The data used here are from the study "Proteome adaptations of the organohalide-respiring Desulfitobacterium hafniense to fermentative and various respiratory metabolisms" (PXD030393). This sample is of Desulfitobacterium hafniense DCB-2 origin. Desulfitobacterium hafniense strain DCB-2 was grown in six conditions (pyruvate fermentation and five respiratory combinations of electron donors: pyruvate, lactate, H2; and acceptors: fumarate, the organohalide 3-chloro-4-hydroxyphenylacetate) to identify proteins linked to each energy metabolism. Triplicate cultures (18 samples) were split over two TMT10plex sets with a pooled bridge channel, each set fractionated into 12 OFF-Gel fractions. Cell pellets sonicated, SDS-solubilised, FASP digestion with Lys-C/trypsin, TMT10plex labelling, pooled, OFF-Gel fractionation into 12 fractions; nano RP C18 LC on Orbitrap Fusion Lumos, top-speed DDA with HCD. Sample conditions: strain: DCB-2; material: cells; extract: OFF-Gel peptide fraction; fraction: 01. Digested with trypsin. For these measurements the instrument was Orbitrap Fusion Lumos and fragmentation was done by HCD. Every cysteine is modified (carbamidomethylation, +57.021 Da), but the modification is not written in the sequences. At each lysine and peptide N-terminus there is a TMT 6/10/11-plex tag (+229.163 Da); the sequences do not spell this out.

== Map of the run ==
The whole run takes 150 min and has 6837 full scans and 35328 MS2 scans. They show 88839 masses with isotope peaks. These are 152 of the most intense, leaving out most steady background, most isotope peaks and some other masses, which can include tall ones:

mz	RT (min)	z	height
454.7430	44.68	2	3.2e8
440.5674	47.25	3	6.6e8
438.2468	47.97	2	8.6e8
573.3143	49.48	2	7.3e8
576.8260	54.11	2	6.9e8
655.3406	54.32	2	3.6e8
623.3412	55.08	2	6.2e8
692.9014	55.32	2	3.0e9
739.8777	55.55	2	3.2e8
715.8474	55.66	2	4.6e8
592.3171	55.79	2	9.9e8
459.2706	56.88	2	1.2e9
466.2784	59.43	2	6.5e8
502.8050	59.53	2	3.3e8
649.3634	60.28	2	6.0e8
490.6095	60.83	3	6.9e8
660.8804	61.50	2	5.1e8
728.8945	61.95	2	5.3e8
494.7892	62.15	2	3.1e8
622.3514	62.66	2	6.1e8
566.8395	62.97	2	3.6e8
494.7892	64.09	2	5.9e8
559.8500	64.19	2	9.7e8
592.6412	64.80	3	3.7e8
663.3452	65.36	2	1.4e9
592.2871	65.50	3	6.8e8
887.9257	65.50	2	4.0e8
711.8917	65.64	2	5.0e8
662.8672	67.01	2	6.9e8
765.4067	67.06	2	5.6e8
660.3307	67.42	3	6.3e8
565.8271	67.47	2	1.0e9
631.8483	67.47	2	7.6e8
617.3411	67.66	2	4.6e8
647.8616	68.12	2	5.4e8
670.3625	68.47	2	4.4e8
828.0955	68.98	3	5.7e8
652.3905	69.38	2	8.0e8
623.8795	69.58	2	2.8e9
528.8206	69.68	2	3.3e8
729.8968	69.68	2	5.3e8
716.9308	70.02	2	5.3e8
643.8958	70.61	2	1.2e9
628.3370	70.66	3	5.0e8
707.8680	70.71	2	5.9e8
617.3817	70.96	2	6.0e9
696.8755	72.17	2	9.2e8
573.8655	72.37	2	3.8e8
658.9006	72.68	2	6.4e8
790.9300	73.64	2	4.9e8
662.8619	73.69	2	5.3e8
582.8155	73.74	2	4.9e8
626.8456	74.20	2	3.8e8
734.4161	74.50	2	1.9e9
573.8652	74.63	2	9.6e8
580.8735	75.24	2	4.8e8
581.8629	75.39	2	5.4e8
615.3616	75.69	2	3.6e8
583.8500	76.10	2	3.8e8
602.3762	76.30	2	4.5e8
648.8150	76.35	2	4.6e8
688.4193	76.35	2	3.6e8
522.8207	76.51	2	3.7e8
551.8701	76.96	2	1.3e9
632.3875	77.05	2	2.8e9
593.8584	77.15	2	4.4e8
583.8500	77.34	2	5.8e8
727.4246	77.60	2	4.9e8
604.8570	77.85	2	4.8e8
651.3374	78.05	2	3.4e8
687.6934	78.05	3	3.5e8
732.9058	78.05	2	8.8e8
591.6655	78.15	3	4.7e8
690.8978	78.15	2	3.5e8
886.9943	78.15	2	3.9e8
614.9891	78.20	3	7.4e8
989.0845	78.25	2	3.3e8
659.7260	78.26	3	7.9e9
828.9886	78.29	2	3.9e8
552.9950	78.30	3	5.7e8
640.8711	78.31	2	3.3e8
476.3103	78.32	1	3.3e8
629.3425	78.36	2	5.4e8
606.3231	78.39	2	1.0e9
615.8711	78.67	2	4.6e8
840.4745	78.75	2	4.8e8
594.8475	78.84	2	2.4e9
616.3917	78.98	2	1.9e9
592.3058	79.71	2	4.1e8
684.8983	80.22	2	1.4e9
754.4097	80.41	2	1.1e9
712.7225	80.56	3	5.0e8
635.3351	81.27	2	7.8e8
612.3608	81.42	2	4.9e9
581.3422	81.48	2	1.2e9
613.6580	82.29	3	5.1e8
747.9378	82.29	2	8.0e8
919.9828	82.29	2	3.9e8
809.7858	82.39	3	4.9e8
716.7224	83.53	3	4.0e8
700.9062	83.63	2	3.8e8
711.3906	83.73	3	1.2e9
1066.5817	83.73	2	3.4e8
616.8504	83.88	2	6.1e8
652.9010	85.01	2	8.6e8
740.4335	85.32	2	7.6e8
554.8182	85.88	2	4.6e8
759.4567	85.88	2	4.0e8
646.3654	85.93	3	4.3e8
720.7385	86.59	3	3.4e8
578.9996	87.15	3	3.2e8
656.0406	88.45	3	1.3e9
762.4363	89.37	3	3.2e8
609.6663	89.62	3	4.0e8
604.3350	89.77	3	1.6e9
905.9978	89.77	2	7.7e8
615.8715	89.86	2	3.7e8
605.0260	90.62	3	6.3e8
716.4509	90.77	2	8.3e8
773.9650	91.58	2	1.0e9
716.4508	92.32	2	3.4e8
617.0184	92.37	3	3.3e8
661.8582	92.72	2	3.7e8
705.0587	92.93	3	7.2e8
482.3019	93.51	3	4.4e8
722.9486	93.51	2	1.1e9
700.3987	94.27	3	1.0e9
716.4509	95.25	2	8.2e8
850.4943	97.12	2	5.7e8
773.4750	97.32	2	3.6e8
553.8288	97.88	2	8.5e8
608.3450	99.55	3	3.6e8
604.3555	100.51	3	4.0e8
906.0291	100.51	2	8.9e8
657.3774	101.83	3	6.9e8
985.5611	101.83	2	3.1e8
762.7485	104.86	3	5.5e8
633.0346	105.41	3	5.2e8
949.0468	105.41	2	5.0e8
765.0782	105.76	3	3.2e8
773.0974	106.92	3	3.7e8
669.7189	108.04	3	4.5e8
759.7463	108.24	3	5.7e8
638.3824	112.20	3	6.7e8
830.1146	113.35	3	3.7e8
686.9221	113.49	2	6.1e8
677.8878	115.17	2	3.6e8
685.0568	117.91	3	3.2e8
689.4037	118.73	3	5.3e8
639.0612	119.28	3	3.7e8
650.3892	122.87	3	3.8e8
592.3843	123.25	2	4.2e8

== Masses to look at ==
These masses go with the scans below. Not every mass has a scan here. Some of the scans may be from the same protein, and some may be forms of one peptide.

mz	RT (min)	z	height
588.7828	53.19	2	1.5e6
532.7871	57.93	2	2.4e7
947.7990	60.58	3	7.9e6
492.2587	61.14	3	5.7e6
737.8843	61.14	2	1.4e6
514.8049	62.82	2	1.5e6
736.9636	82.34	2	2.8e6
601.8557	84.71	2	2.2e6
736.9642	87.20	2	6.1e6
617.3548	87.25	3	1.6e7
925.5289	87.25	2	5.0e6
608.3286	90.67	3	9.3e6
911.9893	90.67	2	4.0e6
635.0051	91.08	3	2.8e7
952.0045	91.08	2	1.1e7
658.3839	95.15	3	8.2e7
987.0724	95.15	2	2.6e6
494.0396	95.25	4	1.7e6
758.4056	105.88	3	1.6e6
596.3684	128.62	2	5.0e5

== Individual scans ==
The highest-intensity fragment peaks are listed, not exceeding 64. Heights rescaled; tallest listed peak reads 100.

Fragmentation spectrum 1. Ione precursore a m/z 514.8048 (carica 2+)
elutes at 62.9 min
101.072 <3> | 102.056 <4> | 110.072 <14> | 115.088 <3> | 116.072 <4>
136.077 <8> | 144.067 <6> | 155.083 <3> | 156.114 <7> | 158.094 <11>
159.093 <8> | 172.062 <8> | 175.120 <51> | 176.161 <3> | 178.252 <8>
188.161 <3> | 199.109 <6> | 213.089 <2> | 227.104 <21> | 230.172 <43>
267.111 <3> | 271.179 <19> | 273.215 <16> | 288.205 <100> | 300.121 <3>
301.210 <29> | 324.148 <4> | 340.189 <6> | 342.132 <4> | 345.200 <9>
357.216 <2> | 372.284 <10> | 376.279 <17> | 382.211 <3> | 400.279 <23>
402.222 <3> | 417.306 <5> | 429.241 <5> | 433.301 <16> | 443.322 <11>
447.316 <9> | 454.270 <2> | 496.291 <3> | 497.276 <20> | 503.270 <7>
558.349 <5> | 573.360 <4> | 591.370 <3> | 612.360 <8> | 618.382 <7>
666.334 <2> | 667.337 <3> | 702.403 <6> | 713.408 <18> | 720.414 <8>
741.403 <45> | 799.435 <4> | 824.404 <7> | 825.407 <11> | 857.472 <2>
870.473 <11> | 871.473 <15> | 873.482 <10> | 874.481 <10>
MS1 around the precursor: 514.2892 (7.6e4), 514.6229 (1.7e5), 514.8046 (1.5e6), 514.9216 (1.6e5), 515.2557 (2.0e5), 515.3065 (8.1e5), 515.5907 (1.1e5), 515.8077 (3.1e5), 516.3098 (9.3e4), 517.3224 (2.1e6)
What each peak is:
  175.12 y(1)
  288.21 y(2)
  301.21 b(1)
  400.28 b(2)
  612.36 b(4)
  741.40 b(5)
  158.09 y(1)-NH3
  271.18 y(2)-NH3
  496.29 y(4)-H2O
  497.28 y(4)-NH3
  273.22 a(1)
  372.28 a(2)
  713.41 a(5)
  199.11 internal-PE-CO
  213.09 internal-DP
  227.10 internal-PE
  340.19 internal-PEI
  342.13 internal-DPE
  102.06 Imm-E
  230.17 intact tag
Suggested sequence: AVDPEIR (confidence 55%)
Source protein: Stage 0 sporulation protein A homolog (Dhaf_4591, B8FWU4), if the peptide is right

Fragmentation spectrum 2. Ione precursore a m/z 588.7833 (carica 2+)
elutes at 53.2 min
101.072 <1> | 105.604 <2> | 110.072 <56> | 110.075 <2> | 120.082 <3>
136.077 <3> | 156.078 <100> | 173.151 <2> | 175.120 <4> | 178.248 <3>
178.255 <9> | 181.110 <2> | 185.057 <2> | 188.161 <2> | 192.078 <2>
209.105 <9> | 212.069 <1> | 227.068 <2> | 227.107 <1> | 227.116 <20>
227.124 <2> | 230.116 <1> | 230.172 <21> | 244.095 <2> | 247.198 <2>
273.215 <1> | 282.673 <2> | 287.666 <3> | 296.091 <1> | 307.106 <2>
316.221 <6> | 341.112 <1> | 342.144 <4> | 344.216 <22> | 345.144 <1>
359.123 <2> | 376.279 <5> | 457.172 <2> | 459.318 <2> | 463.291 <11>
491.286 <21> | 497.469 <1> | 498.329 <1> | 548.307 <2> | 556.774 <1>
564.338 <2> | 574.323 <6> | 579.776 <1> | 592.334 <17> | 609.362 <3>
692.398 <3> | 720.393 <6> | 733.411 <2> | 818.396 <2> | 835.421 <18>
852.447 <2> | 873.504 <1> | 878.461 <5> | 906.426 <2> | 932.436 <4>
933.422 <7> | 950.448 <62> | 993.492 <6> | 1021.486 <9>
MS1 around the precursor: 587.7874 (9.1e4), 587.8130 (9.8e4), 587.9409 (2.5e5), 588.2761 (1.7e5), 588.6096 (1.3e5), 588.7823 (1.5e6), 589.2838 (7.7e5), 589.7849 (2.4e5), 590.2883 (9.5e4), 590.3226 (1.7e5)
What each peak is:
  156.08 y(1)
  227.12 y(2)
  342.14 y(3)
  457.17 y(4)
  344.22 b(1)
  491.29 b(2)
  592.33 b(3)
  720.39 b(4)
  835.42 b(5)
  950.45 b(6)
  1021.49 b(7)
  209.11 y(2)-H2O
  574.32 b(3)-H2O
  818.40 b(5)-NH3
  932.44 b(6)-H2O
  933.42 b(6)-NH3
  316.22 a(1)
  463.29 a(2)
  564.34 a(3)
  692.40 a(4)
  993.49 a(7)
  579.78 prec-H2O++
  230.12 internal-TQ
  244.10 internal-QD
  345.14 internal-TQD
  359.12 internal-QDD
  101.07 Imm-Q
  110.07 Imm-H
  120.08 Imm-F
  230.17 intact tag
Suggested sequence: NFTQDDAH (confidence 99%)
Source protein: Threonine--tRNA ligase (thrS, B8FZH0)

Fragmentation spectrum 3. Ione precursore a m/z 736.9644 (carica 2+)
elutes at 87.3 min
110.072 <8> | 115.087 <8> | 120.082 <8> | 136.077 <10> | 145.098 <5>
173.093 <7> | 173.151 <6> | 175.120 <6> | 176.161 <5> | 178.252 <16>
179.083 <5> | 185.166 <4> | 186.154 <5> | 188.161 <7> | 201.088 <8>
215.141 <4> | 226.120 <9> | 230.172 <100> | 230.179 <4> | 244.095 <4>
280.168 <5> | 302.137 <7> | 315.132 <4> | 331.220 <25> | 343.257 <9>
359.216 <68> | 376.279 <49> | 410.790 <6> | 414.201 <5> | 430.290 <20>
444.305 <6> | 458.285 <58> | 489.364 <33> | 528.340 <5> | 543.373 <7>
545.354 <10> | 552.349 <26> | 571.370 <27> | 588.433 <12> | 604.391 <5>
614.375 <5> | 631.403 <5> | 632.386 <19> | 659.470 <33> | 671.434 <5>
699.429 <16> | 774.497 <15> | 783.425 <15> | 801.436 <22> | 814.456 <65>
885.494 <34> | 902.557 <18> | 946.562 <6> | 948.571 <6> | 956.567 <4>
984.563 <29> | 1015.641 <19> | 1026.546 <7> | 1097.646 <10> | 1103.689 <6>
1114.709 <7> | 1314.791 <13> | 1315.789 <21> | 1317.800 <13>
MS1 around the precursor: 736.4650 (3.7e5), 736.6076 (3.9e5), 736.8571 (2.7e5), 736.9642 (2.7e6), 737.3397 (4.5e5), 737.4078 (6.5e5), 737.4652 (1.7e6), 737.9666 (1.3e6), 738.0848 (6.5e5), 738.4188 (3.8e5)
What each peak is:
  376.28 y(1)
  489.36 y(2)
  588.43 y(3)
  659.47 y(4)
  774.50 y(5)
  902.56 y(6)
  1015.64 y(7)
  1114.71 y(8)
  359.22 b(1)
  458.29 b(2)
  571.37 b(3)
  699.43 b(4)
  814.46 b(5)
  885.49 b(6)
  984.56 b(7)
  1097.65 b(8)
  331.22 a(1)
  430.29 a(2)
  543.37 a(3)
  671.43 a(4)
  956.57 a(7)
  244.10 internal-QN[Deamidated]
  315.13 internal-QN[Deamidated]A
  414.20 internal-QN[Deamidated]AV
  230.17 intact tag
Suggested sequence: EVIQN[Deamidated]AVLK (confidence 99%)
Source protein: Putative septation protein SpoVG (spoVG, B8FY54)

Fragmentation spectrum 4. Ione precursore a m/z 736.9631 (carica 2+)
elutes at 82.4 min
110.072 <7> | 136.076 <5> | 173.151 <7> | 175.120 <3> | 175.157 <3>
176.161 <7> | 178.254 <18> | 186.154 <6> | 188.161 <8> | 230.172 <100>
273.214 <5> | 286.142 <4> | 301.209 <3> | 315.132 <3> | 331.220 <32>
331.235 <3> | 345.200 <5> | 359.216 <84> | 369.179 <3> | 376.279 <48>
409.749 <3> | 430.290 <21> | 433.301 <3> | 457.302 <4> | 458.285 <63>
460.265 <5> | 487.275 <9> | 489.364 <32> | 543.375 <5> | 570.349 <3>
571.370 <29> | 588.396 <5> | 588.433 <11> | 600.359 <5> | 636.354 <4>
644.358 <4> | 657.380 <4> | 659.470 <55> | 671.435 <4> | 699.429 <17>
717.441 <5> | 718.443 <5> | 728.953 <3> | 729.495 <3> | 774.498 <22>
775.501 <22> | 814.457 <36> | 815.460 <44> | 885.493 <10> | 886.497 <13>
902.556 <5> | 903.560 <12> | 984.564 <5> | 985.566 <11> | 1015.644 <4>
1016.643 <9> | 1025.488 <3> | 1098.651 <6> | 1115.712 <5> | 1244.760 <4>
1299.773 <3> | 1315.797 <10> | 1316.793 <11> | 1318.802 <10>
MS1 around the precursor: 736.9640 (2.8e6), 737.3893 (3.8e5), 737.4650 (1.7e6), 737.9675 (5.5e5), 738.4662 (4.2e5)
The same precursor as scan 3, but 5 min earlier. Recurring here: that scan's b(7), y(1), y(2), y(3), y(4), y(5), y(6) and y(7).
What each peak is:
  376.28 y(1)
  489.36 y(2)
  588.43 y(3)
  659.47 y(4)
  774.50 y(5)
  902.56 y(6)
  1015.64 y(7)
  359.22 b(1)
  458.29 b(2)
  571.37 b(3)
  699.43 b(4)
  814.46 b(5)
  885.49 b(6)
  984.56 b(7)
  331.22 a(1)
  430.29 a(2)
  543.38 a(3)
  671.44 a(4)
  286.14 internal-N[Deamidated]AV
  315.13 internal-QN[Deamidated]A
  230.17 intact tag
Suggested sequence: EVIQN[Deamidated]AVLK (confidence 99%)
Source protein: Putative septation protein SpoVG (spoVG, B8FY54)

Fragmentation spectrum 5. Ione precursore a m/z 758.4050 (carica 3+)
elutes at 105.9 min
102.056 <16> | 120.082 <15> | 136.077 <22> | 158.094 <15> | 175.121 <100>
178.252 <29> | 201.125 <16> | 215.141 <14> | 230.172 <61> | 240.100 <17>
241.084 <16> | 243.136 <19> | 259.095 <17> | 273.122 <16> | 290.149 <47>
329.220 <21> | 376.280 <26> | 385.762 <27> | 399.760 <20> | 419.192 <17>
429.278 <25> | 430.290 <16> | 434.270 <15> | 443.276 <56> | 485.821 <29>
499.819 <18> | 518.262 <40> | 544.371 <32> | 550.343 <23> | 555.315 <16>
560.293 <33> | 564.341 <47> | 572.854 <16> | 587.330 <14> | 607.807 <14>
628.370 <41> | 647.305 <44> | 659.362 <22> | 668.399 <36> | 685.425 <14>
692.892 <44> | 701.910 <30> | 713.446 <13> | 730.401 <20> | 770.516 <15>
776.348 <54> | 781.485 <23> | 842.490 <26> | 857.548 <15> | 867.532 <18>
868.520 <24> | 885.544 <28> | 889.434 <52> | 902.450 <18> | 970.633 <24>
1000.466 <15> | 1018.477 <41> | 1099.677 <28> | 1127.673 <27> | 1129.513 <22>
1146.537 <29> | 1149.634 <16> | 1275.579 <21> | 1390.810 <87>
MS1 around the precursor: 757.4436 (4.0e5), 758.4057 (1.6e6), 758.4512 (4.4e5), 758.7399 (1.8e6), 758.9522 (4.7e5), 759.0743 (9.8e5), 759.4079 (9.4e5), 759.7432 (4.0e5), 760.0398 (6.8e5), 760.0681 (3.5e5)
What each peak is:
  175.12 y(1)
  290.15 y(2)
  419.19 y(3)
  518.26 y(4)
  647.31 y(5)
  776.35 y(6)
  889.43 y(7)
  1018.48 y(8)
  1146.54 y(9)
  1275.58 y(10)
  685.43 b(4)
  399.76 b(5)++
  885.54 b(6)
  443.28 b(6)++
  499.82 b(7)++
  1127.67 b(8)
  564.34 b(8)++
  628.37 b(9)++
  692.89 b(10)++
  158.09 y(1)-NH3
  273.12 y(2)-NH3
  1000.47 y(8)-H2O
  1129.51 y(9)-NH3
  555.32 b(3)-NH3
  668.40 b(4)-NH3
  781.49 b(5)-NH3
  867.53 b(6)-H2O
  868.52 b(6)-NH3
  434.27 b(6)-H2O++
  857.55 a(6)
  1099.68 a(8)
  201.13 internal-LS
  215.14 internal-LE-CO
  241.08 internal-EE-H2O
  243.14 internal-LE
  259.10 internal-EE
  102.06 Imm-E
  230.17 intact tag
Suggested sequence: REGLLSLEQELEEVEDR (confidence 99%)
Source protein: MotA/TolQ/ExbB proton channel (Dhaf_4199, B8FTW4)

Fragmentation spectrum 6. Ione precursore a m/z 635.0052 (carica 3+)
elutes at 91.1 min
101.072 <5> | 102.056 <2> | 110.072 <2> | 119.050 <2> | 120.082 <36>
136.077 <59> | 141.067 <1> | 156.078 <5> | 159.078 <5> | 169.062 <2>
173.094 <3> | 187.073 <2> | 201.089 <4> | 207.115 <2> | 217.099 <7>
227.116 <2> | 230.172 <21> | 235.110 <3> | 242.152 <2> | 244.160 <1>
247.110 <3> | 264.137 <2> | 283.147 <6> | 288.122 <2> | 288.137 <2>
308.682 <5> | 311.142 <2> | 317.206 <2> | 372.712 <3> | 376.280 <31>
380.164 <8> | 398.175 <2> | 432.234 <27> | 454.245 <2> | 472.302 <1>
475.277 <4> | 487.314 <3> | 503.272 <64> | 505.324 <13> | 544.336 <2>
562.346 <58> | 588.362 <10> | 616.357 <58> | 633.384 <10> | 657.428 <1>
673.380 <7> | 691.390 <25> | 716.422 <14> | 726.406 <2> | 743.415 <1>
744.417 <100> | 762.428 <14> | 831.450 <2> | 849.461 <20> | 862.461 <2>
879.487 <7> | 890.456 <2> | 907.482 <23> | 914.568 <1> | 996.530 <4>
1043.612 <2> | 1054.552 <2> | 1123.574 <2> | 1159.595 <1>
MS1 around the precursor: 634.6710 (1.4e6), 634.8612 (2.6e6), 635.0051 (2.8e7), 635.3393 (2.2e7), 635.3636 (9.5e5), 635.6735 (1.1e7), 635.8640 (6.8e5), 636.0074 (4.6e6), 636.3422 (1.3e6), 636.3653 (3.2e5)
What each peak is:
  376.28 y(1)
  505.32 y(2)
  562.35 y(3)
  691.39 y(4)
  762.43 y(5)
  849.46 y(6)
  996.53 y(7)
  1159.60 y(8)
  317.21 b(1)
  432.23 b(2)
  503.27 b(3)
  616.36 b(4)
  744.42 b(5)
  907.48 b(6)
  1054.55 b(7)
  487.31 y(2)-H2O
  244.16 y(2)-H2O++
  544.34 y(3)-H2O
  673.38 y(4)-H2O
  372.71 y(5)-H2O++
  831.45 y(6)-H2O
  726.41 b(5)-H2O
  890.46 b(6)-NH3
  1123.57 b(8)-H2O
  475.28 a(3)
  588.36 a(4)
  716.42 a(5)
  879.49 a(6)
  141.07 internal-SA-H2O
  159.08 internal-SA
  173.09 internal-AE-CO
  187.07 internal-DA
  201.09 internal-AE
  207.12 internal-FS-CO
  217.10 internal-FS-H2O
  235.11 internal-FS
  242.15 internal-LQ
  283.15 internal-YF-CO
  288.12 internal-SAE
  311.14 internal-YF
  380.16 internal-YFS-H2O
  398.18 internal-YFS
  101.07 Imm-Q
  102.06 Imm-E
  120.08 Imm-F
  136.08 Imm-Y
  230.17 intact tag
Suggested sequence: SDALQYFSAEGEK (confidence 99%)
Source protein: Threonine--tRNA ligase (thrS, B8FZH0)

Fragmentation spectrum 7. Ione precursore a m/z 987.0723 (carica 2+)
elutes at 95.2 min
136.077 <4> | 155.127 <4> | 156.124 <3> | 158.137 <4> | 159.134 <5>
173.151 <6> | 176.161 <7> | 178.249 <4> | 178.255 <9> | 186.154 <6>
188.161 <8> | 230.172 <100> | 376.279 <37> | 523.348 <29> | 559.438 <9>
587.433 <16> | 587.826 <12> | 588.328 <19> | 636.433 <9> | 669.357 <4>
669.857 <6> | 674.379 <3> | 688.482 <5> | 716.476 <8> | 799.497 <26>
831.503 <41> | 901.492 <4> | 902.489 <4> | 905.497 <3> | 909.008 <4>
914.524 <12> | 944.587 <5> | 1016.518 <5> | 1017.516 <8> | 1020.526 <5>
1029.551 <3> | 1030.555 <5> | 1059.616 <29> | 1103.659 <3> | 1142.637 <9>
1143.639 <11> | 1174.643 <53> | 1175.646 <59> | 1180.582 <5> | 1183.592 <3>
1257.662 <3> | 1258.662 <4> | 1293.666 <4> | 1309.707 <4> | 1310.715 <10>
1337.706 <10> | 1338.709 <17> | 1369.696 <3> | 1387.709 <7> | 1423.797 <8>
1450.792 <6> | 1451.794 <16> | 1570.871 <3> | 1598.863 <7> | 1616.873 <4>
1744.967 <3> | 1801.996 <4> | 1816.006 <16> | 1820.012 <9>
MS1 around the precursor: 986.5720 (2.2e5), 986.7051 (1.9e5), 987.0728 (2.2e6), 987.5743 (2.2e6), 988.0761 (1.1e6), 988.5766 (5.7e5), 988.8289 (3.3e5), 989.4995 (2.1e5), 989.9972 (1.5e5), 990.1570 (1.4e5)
What each peak is:
  376.28 y(1)
  523.35 y(2)
  636.43 y(3)
  799.50 y(4)
  914.52 y(5)
  1029.55 y(6)
  1142.64 y(7)
  1257.66 y(8)
  587.43 b(1)
  716.48 b(2)
  831.50 b(3)
  944.59 b(4)
  1059.62 b(5)
  1174.64 b(6)
  587.83 b(6)++
  1337.71 b(7)
  669.36 b(7)++
  1450.79 b(8)
  559.44 a(1)
  688.48 a(2)
  1309.71 a(7)
  136.08 Imm-Y
  230.17 intact tag
  669.86 b(7)++ isotope
  1143.64 y(7) isotope
  1175.65 b(6) isotope
  1258.66 y(8) isotope
  1338.71 b(7) isotope
Suggested sequence: KEDLDDYLFK (confidence 99%)
Source protein: Threonine--tRNA ligase (thrS, B8FZH0)

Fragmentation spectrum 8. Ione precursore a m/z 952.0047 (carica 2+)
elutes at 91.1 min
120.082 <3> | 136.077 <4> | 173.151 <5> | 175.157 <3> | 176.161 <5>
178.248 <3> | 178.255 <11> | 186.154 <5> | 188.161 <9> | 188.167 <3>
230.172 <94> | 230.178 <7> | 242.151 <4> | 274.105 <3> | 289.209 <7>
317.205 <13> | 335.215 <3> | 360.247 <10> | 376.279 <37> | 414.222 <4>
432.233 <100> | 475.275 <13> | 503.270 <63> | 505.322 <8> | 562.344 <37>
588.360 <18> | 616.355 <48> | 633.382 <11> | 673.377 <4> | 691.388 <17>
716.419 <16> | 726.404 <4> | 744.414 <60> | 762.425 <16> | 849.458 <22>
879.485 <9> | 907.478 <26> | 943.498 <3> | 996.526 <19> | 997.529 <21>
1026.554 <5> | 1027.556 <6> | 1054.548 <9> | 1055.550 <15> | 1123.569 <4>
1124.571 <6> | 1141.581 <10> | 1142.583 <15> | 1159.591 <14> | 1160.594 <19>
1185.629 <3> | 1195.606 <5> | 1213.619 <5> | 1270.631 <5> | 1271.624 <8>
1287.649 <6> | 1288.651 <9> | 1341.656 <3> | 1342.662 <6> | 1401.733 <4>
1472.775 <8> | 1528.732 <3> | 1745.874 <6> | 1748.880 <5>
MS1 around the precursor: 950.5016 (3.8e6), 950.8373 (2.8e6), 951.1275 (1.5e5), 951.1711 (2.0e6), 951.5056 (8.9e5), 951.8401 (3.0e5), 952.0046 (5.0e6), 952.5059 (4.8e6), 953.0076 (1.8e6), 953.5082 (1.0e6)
Same neutral mass as scan 6, in a different charge state and at about the same time. Recurring here: scan 6's y(1), y(2), y(3), y(4), y(5), y(6), y(7) and y(8).
What each peak is:
  376.28 y(1)
  505.32 y(2)
  562.34 y(3)
  691.39 y(4)
  762.43 y(5)
  849.46 y(6)
  996.53 y(7)
  1159.59 y(8)
  1287.65 y(9)
  317.21 b(1)
  432.23 b(2)
  503.27 b(3)
  616.36 b(4)
  744.41 b(5)
  907.48 b(6)
  1054.55 b(7)
  1141.58 b(8)
  1341.66 b(10)
  673.38 y(4)-H2O
  1270.63 y(9)-NH3
  414.22 b(2)-H2O
  726.40 b(5)-H2O
  1123.57 b(8)-H2O
  289.21 a(1)
  475.28 a(3)
  588.36 a(4)
  716.42 a(5)
  879.49 a(6)
  1026.55 a(7)
  943.50 prec-NH3++
  242.15 internal-LQ
  120.08 Imm-F
  136.08 Imm-Y
  230.17 intact tag
  997.53 y(7) isotope
  1027.56 a(7) isotope
  1160.59 y(8) isotope
  1288.65 y(9) isotope
Suggested sequence: SDALQYFSAEGEK (confidence 99%)
Source protein: Threonine--tRNA ligase (thrS, B8FZH0)

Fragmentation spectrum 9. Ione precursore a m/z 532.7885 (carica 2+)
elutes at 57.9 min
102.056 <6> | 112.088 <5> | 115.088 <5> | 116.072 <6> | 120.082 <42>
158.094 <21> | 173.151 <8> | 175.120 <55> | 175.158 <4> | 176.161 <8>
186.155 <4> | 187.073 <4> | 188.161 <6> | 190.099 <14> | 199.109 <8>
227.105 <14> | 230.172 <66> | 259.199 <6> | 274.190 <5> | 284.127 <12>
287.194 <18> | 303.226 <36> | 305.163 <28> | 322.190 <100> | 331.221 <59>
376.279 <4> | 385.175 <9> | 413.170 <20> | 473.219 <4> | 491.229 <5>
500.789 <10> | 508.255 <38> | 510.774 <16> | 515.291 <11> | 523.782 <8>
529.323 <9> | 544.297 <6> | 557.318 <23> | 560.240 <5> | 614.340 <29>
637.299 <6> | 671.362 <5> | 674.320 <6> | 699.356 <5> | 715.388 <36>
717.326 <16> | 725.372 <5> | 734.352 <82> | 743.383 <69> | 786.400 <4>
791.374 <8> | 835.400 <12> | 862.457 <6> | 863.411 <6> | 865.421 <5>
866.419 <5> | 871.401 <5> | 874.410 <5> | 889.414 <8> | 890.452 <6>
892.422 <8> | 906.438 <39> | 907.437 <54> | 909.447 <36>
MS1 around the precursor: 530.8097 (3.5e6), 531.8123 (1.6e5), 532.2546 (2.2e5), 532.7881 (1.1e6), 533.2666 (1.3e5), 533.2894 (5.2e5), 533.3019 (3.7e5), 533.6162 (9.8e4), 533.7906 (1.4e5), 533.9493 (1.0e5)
What each peak is:
  175.12 y(1)
  322.19 y(2)
  508.26 y(4)
  637.30 y(5)
  734.35 y(6)
  331.22 b(1)
  557.32 b(3)
  614.34 b(4)
  743.38 b(5)
  890.45 b(6)
  158.09 y(1)-NH3
  305.16 y(2)-NH3
  491.23 y(4)-NH3
  717.33 y(6)-NH3
  725.37 b(5)-H2O
  303.23 a(1)
  529.32 a(3)
  715.39 a(5)
  862.46 a(6)
  523.78 prec-H2O++
  187.07 internal-EG
  199.11 internal-PE-CO
  227.11 internal-PE
  284.13 internal-PEG
  413.17 internal-PEGE
  560.24 internal-PEGEF
  102.06 Imm-E
  112.09 Imm-R-NH3
  120.08 Imm-F
  230.17 intact tag
Suggested sequence: TPEGEFR (confidence 99%)
Source protein: Putative septation protein SpoVG (spoVG, B8FY54)

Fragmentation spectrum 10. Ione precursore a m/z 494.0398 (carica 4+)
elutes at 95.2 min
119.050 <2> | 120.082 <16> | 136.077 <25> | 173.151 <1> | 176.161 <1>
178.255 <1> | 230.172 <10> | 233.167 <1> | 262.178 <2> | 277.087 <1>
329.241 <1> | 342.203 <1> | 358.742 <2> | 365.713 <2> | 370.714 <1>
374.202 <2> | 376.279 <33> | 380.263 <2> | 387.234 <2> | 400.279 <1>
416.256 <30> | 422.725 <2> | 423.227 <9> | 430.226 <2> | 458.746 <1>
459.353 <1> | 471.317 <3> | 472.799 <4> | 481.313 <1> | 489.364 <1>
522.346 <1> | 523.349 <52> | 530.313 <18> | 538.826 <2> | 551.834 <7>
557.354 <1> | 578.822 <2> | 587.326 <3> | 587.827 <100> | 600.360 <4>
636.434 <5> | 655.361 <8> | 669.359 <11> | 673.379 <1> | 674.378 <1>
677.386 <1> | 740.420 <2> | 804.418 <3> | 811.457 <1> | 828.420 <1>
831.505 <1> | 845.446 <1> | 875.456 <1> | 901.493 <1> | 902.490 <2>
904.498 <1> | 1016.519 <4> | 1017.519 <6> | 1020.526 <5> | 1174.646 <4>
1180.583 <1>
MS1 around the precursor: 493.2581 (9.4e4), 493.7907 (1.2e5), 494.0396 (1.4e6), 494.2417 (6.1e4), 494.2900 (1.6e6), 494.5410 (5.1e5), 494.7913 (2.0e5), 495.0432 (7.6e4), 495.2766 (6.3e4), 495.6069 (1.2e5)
The same neutral mass as scan 7, at another charge and at about the same time. Recurring here: that scan's b(3), b(6), b(6)++, b(7)++, y(1), y(2) and y(3).
What each peak is:
  376.28 y(1)
  523.35 y(2)
  262.18 y(2)++
  636.43 y(3)
  358.74 b(2)++
  831.51 b(3)
  416.26 b(3)++
  472.80 b(4)++
  530.31 b(5)++
  1174.65 b(6)
  587.83 b(6)++
  669.36 b(7)++
  578.82 b(6)-H2O++
  120.08 Imm-F
  136.08 Imm-Y
  230.17 intact tag
Suggested sequence: KEDLDDYLFK (confidence 99%)
Source protein: Threonine--tRNA ligase (thrS, B8FZH0)

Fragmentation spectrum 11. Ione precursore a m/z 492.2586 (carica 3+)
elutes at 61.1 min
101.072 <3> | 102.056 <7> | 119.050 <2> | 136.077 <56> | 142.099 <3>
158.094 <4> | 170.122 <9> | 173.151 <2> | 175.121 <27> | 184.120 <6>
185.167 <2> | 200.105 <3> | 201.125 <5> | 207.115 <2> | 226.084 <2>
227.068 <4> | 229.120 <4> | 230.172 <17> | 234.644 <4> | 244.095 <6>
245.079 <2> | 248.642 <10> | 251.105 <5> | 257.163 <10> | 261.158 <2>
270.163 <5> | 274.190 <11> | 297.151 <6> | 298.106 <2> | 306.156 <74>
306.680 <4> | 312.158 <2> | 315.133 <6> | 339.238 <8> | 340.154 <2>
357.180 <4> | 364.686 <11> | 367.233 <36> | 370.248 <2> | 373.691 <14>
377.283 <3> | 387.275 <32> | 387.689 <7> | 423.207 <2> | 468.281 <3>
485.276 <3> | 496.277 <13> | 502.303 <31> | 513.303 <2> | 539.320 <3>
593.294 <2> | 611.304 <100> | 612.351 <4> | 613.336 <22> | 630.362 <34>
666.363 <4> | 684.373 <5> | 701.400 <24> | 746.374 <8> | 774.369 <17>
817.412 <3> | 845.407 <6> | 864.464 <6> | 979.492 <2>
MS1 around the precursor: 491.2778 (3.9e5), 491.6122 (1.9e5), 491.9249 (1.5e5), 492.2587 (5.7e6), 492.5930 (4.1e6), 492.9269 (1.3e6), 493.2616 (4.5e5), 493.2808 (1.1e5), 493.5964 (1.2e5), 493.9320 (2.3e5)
What each peak is:
  175.12 y(1)
  274.19 y(2)
  387.28 y(3)
  502.30 y(4)
  630.36 y(5)
  701.40 y(6)
  864.46 y(7)
  979.49 y(8)
  367.23 b(1)
  184.12 b(1)++
  496.28 b(2)
  248.64 b(2)++
  611.30 b(3)
  306.16 b(3)++
  774.37 b(4)
  387.69 b(4)++
  845.41 b(5)
  423.21 b(5)++
  158.09 y(1)-NH3
  257.16 y(2)-NH3
  370.25 y(3)-NH3
  485.28 y(4)-NH3
  612.35 y(5)-H2O
  613.34 y(5)-NH3
  306.68 y(5)-H2O++
  684.37 y(6)-NH3
  593.29 b(3)-H2O
  297.15 b(3)-H2O++
  339.24 a(1)
  468.28 a(2)
  746.37 a(4)
  817.41 a(5)
  200.11 internal-AQ
  201.13 internal-DI-CO
  227.07 internal-ED-H2O
  229.12 internal-DI
  244.10 internal-QD
  245.08 internal-ED
  315.13 internal-AQD
  357.18 internal-QDI
  101.07 Imm-Q
  102.06 Imm-E
  136.08 Imm-Y
  230.17 intact tag
Suggested sequence: HEDYAQDIVR (confidence 99%)
Source protein: Threonine--tRNA ligase (thrS, B8FZH0)

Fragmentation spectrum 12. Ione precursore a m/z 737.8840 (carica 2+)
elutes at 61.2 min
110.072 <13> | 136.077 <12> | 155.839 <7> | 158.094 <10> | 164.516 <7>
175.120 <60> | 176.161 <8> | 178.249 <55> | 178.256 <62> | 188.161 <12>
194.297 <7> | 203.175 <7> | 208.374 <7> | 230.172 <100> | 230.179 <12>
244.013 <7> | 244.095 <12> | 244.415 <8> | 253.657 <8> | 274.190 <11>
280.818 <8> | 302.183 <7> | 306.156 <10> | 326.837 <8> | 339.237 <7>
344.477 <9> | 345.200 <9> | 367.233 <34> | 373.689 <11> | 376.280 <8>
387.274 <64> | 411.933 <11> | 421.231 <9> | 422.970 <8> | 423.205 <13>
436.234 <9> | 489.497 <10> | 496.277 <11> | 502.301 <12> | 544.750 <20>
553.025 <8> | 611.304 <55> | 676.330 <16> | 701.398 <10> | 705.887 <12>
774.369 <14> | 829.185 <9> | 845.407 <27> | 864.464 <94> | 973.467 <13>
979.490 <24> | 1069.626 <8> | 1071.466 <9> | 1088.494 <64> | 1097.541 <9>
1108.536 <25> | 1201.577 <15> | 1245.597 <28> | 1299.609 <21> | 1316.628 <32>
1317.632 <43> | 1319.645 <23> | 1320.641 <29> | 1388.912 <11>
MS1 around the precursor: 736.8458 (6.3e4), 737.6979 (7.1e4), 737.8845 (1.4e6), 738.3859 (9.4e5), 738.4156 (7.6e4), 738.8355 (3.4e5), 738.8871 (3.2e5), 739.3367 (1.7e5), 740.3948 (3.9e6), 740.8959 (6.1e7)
The same neutral mass as scan 11, at another charge and at about the same time. Recurring here: that scan's b(5)++, y(1), y(2), y(3), y(4), y(6), y(7) and y(8).
What each peak is:
  175.12 y(1)
  274.19 y(2)
  387.27 y(3)
  502.30 y(4)
  701.40 y(6)
  864.46 y(7)
  979.49 y(8)
  1108.54 y(9)
  367.23 b(1)
  496.28 b(2)
  611.30 b(3)
  774.37 b(4)
  845.41 b(5)
  423.21 b(5)++
  973.47 b(6)
  1088.49 b(7)
  544.75 b(7)++
  1201.58 b(8)
  158.09 y(1)-NH3
  1071.47 b(7)-NH3
  339.24 a(1)
  244.10 internal-QD
  110.07 Imm-H
  136.08 Imm-Y
  230.17 intact tag
Suggested sequence: HEDYAQDIVR (confidence 99%)
Source protein: Threonine--tRNA ligase (thrS, B8FZH0)

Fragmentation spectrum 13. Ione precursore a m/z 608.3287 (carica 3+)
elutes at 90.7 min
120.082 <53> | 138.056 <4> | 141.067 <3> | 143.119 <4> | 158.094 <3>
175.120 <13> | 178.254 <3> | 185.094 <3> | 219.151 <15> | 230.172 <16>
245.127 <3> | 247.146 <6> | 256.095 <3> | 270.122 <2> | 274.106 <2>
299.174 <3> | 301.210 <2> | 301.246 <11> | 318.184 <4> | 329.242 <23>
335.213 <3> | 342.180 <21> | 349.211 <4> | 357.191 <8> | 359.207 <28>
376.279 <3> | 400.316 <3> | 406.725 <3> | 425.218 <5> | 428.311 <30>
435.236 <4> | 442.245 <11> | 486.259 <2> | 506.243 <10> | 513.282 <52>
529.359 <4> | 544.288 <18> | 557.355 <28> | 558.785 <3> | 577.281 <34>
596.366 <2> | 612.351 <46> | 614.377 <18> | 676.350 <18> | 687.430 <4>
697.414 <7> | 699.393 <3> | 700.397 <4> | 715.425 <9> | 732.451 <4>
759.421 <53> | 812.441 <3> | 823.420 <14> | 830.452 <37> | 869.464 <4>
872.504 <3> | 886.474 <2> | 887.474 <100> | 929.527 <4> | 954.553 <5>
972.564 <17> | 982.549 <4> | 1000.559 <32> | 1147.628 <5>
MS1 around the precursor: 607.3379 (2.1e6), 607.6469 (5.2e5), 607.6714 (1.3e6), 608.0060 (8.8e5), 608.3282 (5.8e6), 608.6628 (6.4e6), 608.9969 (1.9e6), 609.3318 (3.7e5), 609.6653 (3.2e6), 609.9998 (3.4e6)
What each peak is:
  175.12 y(1)
  359.21 y(3)
  506.24 y(4)
  577.28 y(5)
  676.35 y(6)
  823.42 y(7)
  329.24 b(1)
  428.31 b(2)
  557.36 b(3)
  614.38 b(4)
  715.43 b(5)
  830.45 b(6)
  887.47 b(7)
  1000.56 b(8)
  1147.63 b(9)
  158.09 y(1)-NH3
  245.13 y(2)-NH3
  342.18 y(3)-NH3
  442.25 y(4)-CH4SO
  513.28 y(5)-CH4SO
  612.35 y(6)-CH4SO
  759.42 y(7)-CH4SO
  872.50 y(8)-CH4SO
  929.53 y(9)-CH4SO
  596.37 b(4)-H2O
  697.41 b(5)-H2O
  812.44 b(6)-H2O
  869.46 b(7)-H2O
  982.55 b(8)-H2O
  301.25 a(1)
  400.32 a(2)
  529.36 a(3)
  687.43 a(5)
  972.56 a(8)
  185.09 internal-PS
  219.15 internal-FV-CO
  247.15 internal-FV
  256.10 internal-GTN[Deamidated]-H2O
  274.11 internal-GTN[Deamidated]
  318.18 internal-GLF
  120.08 Imm-F
  230.17 intact tag
Suggested sequence: VVEGTN[Deamidated]GLFVAM[Oxidation]PSR (confidence 99%)
Source protein: Putative septation protein SpoVG (spoVG, B8FY54)

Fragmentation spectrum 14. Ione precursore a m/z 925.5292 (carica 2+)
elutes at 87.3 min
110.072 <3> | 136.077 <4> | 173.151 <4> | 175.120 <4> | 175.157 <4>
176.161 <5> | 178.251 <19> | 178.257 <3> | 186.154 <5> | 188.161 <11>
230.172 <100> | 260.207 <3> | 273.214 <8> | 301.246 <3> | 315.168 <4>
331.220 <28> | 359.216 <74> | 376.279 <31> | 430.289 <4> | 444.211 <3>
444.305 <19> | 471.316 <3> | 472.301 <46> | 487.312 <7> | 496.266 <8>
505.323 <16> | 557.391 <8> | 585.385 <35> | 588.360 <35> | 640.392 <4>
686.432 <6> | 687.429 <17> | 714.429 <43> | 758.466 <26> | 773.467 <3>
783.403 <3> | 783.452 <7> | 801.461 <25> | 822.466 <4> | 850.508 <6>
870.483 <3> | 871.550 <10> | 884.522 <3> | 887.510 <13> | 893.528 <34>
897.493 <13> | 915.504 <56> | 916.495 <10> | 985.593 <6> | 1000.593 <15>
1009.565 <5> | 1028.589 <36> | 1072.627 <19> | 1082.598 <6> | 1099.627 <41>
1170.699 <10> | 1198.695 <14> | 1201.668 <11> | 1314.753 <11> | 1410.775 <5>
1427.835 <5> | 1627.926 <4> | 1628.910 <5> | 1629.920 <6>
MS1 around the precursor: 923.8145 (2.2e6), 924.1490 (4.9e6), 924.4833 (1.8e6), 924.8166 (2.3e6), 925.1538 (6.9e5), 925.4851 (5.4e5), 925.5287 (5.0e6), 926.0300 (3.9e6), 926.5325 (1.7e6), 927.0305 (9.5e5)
What each peak is:
  376.28 y(1)
  505.32 y(2)
  822.47 y(5)
  359.22 b(1)
  472.30 b(2)
  585.39 b(3)
  714.43 b(4)
  801.46 b(5)
  915.50 b(6)
  1028.59 b(7)
  1099.63 b(8)
  1198.70 b(9)
  487.31 y(2)-H2O
  588.36 y(3)-CH4SO
  687.43 y(4)-CH4SO
  758.47 y(5)-CH4SO
  871.55 y(6)-CH4SO
  985.59 y(7)-CH4SO
  1072.63 y(8)-CH4SO
  1201.67 y(9)-CH4SO
  1314.75 y(10)-CH4SO
  1427.84 y(11)-CH4SO
  783.45 b(5)-H2O
  897.49 b(6)-H2O
  1082.60 b(8)-NH3
  1410.78 b(11)-CH4SO
  331.22 a(1)
  444.31 a(2)
  557.39 a(3)
  686.43 a(4)
  773.47 a(5)
  887.51 a(6)
  1000.59 a(7)
  1170.70 a(9)
  893.53 prec-CH4SO++
  315.17 internal-SNI
  444.21 internal-LESN
  230.17 intact tag
Suggested sequence: EILESNIAVM[Oxidation]EK (confidence 99%)
Source protein: MotA/TolQ/ExbB proton channel (Dhaf_4199, B8FTW4)

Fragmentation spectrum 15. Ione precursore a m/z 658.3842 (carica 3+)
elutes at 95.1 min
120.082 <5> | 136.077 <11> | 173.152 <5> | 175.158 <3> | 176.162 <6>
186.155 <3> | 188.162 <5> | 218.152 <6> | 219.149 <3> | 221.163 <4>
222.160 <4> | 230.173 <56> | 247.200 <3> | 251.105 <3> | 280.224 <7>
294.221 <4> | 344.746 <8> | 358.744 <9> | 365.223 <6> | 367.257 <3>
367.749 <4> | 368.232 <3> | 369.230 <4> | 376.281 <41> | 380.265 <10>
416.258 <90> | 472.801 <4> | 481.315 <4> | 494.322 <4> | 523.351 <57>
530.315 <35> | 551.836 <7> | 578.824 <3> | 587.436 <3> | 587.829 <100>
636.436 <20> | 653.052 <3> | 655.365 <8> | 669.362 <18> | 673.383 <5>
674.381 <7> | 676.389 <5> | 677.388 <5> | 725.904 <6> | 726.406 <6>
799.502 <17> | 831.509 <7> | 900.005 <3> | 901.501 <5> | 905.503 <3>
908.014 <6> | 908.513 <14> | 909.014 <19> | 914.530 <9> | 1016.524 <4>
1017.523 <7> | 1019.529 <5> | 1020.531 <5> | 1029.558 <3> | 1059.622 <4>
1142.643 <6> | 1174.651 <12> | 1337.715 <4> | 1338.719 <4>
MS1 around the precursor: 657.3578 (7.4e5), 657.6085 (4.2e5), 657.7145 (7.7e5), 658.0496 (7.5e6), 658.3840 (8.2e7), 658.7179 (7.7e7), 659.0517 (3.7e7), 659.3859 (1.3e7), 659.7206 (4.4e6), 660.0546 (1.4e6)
The same neutral mass as scan 10, in a different charge state and at about the same time. Shared peaks include scan 10's b(4)++, b(5)++, b(6), b(6)++, b(7)++, y(1), y(2) and y(3).
What each peak is:
  376.28 y(1)
  523.35 y(2)
  636.44 y(3)
  799.50 y(4)
  914.53 y(5)
  1029.56 y(6)
  1142.64 y(7)
  587.44 b(1)
  294.22 b(1)++
  358.74 b(2)++
  831.51 b(3)
  416.26 b(3)++
  472.80 b(4)++
  1059.62 b(5)
  530.32 b(5)++
  1174.65 b(6)
  587.83 b(6)++
  1337.72 b(7)
  669.36 b(7)++
  725.90 b(8)++
  578.82 b(6)-H2O++
  120.08 Imm-F
  136.08 Imm-Y
  230.17 intact tag
  726.41 b(8)++ isotope
  1338.72 b(7) isotope
Suggested sequence: KEDLDDYLFK (confidence 99%)
Source protein: Threonine--tRNA ligase (thrS, B8FZH0)

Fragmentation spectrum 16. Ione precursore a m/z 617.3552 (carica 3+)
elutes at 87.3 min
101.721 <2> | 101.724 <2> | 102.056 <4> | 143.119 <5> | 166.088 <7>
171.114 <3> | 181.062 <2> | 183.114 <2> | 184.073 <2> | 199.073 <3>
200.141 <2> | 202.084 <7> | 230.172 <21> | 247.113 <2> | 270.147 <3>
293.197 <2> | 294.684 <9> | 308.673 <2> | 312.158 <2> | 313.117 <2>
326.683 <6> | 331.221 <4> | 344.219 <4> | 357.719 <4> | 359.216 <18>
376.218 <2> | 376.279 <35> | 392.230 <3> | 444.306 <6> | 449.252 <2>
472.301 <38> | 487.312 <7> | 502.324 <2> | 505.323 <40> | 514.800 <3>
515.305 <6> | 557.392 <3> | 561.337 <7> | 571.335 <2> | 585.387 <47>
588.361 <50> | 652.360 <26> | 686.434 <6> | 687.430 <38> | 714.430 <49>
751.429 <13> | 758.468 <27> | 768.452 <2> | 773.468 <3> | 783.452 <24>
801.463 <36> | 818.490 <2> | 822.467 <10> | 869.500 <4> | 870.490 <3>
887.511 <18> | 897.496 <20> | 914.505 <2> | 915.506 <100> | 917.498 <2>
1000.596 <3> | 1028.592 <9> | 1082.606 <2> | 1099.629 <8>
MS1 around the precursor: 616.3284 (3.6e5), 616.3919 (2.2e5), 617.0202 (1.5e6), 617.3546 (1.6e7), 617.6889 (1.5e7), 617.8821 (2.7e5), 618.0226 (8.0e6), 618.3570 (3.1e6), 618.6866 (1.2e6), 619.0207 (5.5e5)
Same neutral mass as scan 14, at another charge and at about the same time. Recurring here: that scan's b(4), b(5), b(6), b(7), b(8), y(1), y(2) and y(5).
What each peak is:
  376.28 y(1)
  505.32 y(2)
  652.36 y(3)
  326.68 y(3)++
  751.43 y(4)
  376.22 y(4)++
  822.47 y(5)
  359.22 b(1)
  472.30 b(2)
  585.39 b(3)
  714.43 b(4)
  801.46 b(5)
  915.51 b(6)
  1028.59 b(7)
  1099.63 b(8)
  487.31 y(2)-H2O
  588.36 y(3)-CH4SO
  294.68 y(3)-CH4SO++
  687.43 y(4)-CH4SO
  344.22 y(4)-CH4SO++
  758.47 y(5)-CH4SO
  783.45 b(5)-H2O
  897.50 b(6)-H2O
  1082.61 b(8)-NH3
  331.22 a(1)
  444.31 a(2)
  557.39 a(3)
  686.43 a(4)
  773.47 a(5)
  887.51 a(6)
  1000.60 a(7)
  143.12 internal-AV-CO
  171.11 internal-AV
  184.07 internal-SN-H2O
  202.08 internal-SN
  247.11 internal-VM[Oxidation]
  102.06 Imm-E
  230.17 intact tag
Suggested sequence: EILESNIAVM[Oxidation]EK (confidence 99%)
Source protein: MotA/TolQ/ExbB proton channel (Dhaf_4199, B8FTW4)

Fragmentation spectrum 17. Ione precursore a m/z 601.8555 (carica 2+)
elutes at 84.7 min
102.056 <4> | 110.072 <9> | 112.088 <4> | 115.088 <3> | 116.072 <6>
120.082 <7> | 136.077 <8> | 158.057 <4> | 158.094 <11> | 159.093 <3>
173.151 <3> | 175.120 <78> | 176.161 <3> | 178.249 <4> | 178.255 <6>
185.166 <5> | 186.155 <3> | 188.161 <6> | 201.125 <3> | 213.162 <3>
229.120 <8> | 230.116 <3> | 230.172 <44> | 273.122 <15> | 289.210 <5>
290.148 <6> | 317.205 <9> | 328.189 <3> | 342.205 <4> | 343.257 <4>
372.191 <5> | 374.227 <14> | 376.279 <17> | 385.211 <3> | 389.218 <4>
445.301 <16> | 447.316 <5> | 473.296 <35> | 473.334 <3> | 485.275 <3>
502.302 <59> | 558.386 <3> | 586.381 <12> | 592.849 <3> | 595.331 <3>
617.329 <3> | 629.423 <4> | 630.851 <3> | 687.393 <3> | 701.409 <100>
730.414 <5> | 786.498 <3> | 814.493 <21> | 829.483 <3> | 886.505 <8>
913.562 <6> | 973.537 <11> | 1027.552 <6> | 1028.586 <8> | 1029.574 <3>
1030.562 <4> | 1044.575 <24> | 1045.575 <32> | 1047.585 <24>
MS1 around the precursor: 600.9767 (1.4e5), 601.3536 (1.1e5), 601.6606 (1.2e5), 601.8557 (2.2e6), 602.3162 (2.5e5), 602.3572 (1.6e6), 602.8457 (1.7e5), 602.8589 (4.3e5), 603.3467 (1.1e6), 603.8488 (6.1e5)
What each peak is:
  175.12 y(1)
  290.15 y(2)
  389.22 y(3)
  502.30 y(4)
  617.33 y(5)
  730.41 y(6)
  829.48 y(7)
  886.51 y(8)
  317.21 b(1)
  374.23 b(2)
  473.30 b(3)
  586.38 b(4)
  701.41 b(5)
  814.49 b(6)
  913.56 b(7)
  1028.59 b(8)
  158.09 y(1)-NH3
  273.12 y(2)-NH3
  372.19 y(3)-NH3
  485.28 y(4)-NH3
  289.21 a(1)
  445.30 a(3)
  558.39 a(4)
  786.50 a(6)
  592.85 prec-H2O++
  185.17 internal-VI-CO
  201.13 internal-ID-CO
  213.16 internal-VI
  229.12 internal-ID
  328.19 internal-VID
  342.21 internal-IDL
  385.21 internal-GVID
  112.09 Imm-R-NH3
  230.17 intact tag
Suggested sequence: SGVIDLVDR (confidence 99%)
Source protein: Threonine--tRNA ligase (thrS, B8FZH0)

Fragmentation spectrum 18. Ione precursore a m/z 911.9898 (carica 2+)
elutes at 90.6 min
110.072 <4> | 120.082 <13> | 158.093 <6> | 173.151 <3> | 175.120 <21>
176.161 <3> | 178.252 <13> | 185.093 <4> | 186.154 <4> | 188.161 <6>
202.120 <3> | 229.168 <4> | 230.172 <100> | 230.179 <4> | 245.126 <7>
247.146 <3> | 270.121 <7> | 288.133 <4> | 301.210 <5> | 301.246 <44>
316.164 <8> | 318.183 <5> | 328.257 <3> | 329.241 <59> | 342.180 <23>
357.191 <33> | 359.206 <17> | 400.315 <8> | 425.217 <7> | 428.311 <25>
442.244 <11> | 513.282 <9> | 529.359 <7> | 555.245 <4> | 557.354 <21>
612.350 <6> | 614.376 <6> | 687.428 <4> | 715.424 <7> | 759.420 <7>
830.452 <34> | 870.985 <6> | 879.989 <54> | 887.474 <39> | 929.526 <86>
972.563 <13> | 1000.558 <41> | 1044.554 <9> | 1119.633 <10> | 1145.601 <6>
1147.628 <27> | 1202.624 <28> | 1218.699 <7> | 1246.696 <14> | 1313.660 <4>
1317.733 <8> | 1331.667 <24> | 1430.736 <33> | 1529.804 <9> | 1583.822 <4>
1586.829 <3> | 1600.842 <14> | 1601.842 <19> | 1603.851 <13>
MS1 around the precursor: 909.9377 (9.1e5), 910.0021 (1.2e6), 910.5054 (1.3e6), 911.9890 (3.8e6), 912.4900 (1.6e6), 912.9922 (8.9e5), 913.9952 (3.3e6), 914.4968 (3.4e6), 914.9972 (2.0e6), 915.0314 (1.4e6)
Same neutral mass as scan 13, at another charge and at about the same time. Shared peaks include that scan's b(4), b(5), b(6), b(7), b(8), b(9), y(1) and y(3).
What each peak is:
  175.12 y(1)
  359.21 y(3)
  329.24 b(1)
  428.31 b(2)
  557.35 b(3)
  614.38 b(4)
  715.42 b(5)
  830.45 b(6)
  887.47 b(7)
  1000.56 b(8)
  1147.63 b(9)
  1246.70 b(10)
  1317.73 b(11)
  158.09 y(1)-NH3
  245.13 y(2)-NH3
  342.18 y(3)-NH3
  442.24 y(4)-CH4SO
  513.28 y(5)-CH4SO
  612.35 y(6)-CH4SO
  759.42 y(7)-CH4SO
  929.53 y(9)-CH4SO
  1044.55 y(10)-CH4SO
  1145.60 y(11)-CH4SO
  1202.62 y(12)-CH4SO
  1331.67 y(13)-CH4SO
  1430.74 y(14)-CH4SO
  301.25 a(1)
  400.32 a(2)
  529.36 a(3)
  687.43 a(5)
  972.56 a(8)
  1119.63 a(9)
  1218.70 a(10)
  879.99 prec-CH4SO++
  185.09 internal-PS
  247.15 internal-FV
  318.18 internal-GLF
  120.08 Imm-F
  230.17 intact tag
Suggested sequence: VVEGTN[Deamidated]GLFVAM[Oxidation]PSR (confidence 99%)
Source protein: Putative septation protein SpoVG (spoVG, B8FY54)

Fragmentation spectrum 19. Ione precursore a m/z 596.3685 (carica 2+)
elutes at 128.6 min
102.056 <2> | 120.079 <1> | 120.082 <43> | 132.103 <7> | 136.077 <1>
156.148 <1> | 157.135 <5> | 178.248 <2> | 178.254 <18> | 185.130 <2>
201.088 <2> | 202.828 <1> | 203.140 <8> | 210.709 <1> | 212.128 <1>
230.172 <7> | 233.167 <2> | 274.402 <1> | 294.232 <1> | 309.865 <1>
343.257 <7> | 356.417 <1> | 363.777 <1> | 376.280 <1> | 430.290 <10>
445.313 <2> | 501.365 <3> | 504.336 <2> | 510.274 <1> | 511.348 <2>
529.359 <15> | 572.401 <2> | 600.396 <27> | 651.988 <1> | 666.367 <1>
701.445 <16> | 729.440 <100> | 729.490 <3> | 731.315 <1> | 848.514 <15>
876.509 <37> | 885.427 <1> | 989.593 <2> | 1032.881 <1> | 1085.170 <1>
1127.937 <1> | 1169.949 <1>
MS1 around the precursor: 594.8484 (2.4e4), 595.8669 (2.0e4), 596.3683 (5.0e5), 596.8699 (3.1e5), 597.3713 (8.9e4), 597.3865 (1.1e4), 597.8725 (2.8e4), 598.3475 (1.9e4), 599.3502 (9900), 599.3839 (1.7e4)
What each peak is:
  132.10 y(1)
  203.14 y(2)
  343.26 b(1)
  430.29 b(2)
  529.36 b(3)
  600.40 b(4)
  729.44 b(5)
  876.51 b(6)
  989.59 b(7)
  185.13 y(2)-H2O
  511.35 b(3)-H2O
  501.37 a(3)
  572.40 a(4)
  701.45 a(5)
  848.51 a(6)
  201.09 internal-AE
  102.06 Imm-E
  120.08 Imm-F
  230.17 intact tag
Suggested sequence: LSVAEFIAL (confidence 99%)
Source protein: Threonine--tRNA ligase (thrS, B8FZH0)

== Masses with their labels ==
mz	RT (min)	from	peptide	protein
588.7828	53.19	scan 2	NFTQDDAH	thrS
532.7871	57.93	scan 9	TPEGEFR	spoVG
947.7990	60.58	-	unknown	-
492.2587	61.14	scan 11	HEDYAQDIVR	thrS
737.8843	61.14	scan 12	HEDYAQDIVR	thrS
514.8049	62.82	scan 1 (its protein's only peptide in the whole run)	AVDPEIR (uncertain)	Stage 0 sporulation protein A homolog (B8FWU4), if the peptide is right (rests on one peptide)
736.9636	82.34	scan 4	EVIQN[Deamidated]AVLK	spoVG
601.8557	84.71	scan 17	SGVIDLVDR	thrS
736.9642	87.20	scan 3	EVIQN[Deamidated]AVLK	spoVG
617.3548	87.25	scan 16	EILESNIAVM[Oxidation]EK	MotA/TolQ/ExbB proton channel (B8FTW4)
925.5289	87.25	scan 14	EILESNIAVM[Oxidation]EK	MotA/TolQ/ExbB proton channel (B8FTW4)
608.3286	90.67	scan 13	VVEGTN[Deamidated]GLFVAM[Oxidation]PSR	spoVG
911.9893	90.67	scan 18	VVEGTN[Deamidated]GLFVAM[Oxidation]PSR	spoVG
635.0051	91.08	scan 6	SDALQYFSAEGEK	thrS
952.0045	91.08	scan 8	SDALQYFSAEGEK	thrS
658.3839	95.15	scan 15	KEDLDDYLFK	thrS
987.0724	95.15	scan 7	KEDLDDYLFK	thrS
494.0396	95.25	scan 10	KEDLDDYLFK	thrS
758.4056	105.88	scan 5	REGLLSLEQELEEVEDR	MotA/TolQ/ExbB proton channel (B8FTW4)
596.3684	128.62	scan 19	LSVAEFIAL	thrS

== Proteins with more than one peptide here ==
- Scans 2, 6, 7, 8, 10, 11, 12, 15, 17 and 19: 6 peptides of Threonine--tRNA ligase (thrS, B8FZH0). These scans cover residues 143-155, 226-235, 378-385, 398-406, 550-559 and 619-627 of its 639 residues.
- Scans 3, 4, 9, 13 and 18: 3 peptides of Putative septation protein SpoVG (spoVG, B8FY54). These scans cover residues 36-50, 52-58 and 70-78 of its 84 residues.
- Scans 5, 14 and 16: 2 peptides of MotA/TolQ/ExbB proton channel (Dhaf_4199, B8FTW4). These scans cover residues 90-106 and 126-137 of its 257 residues.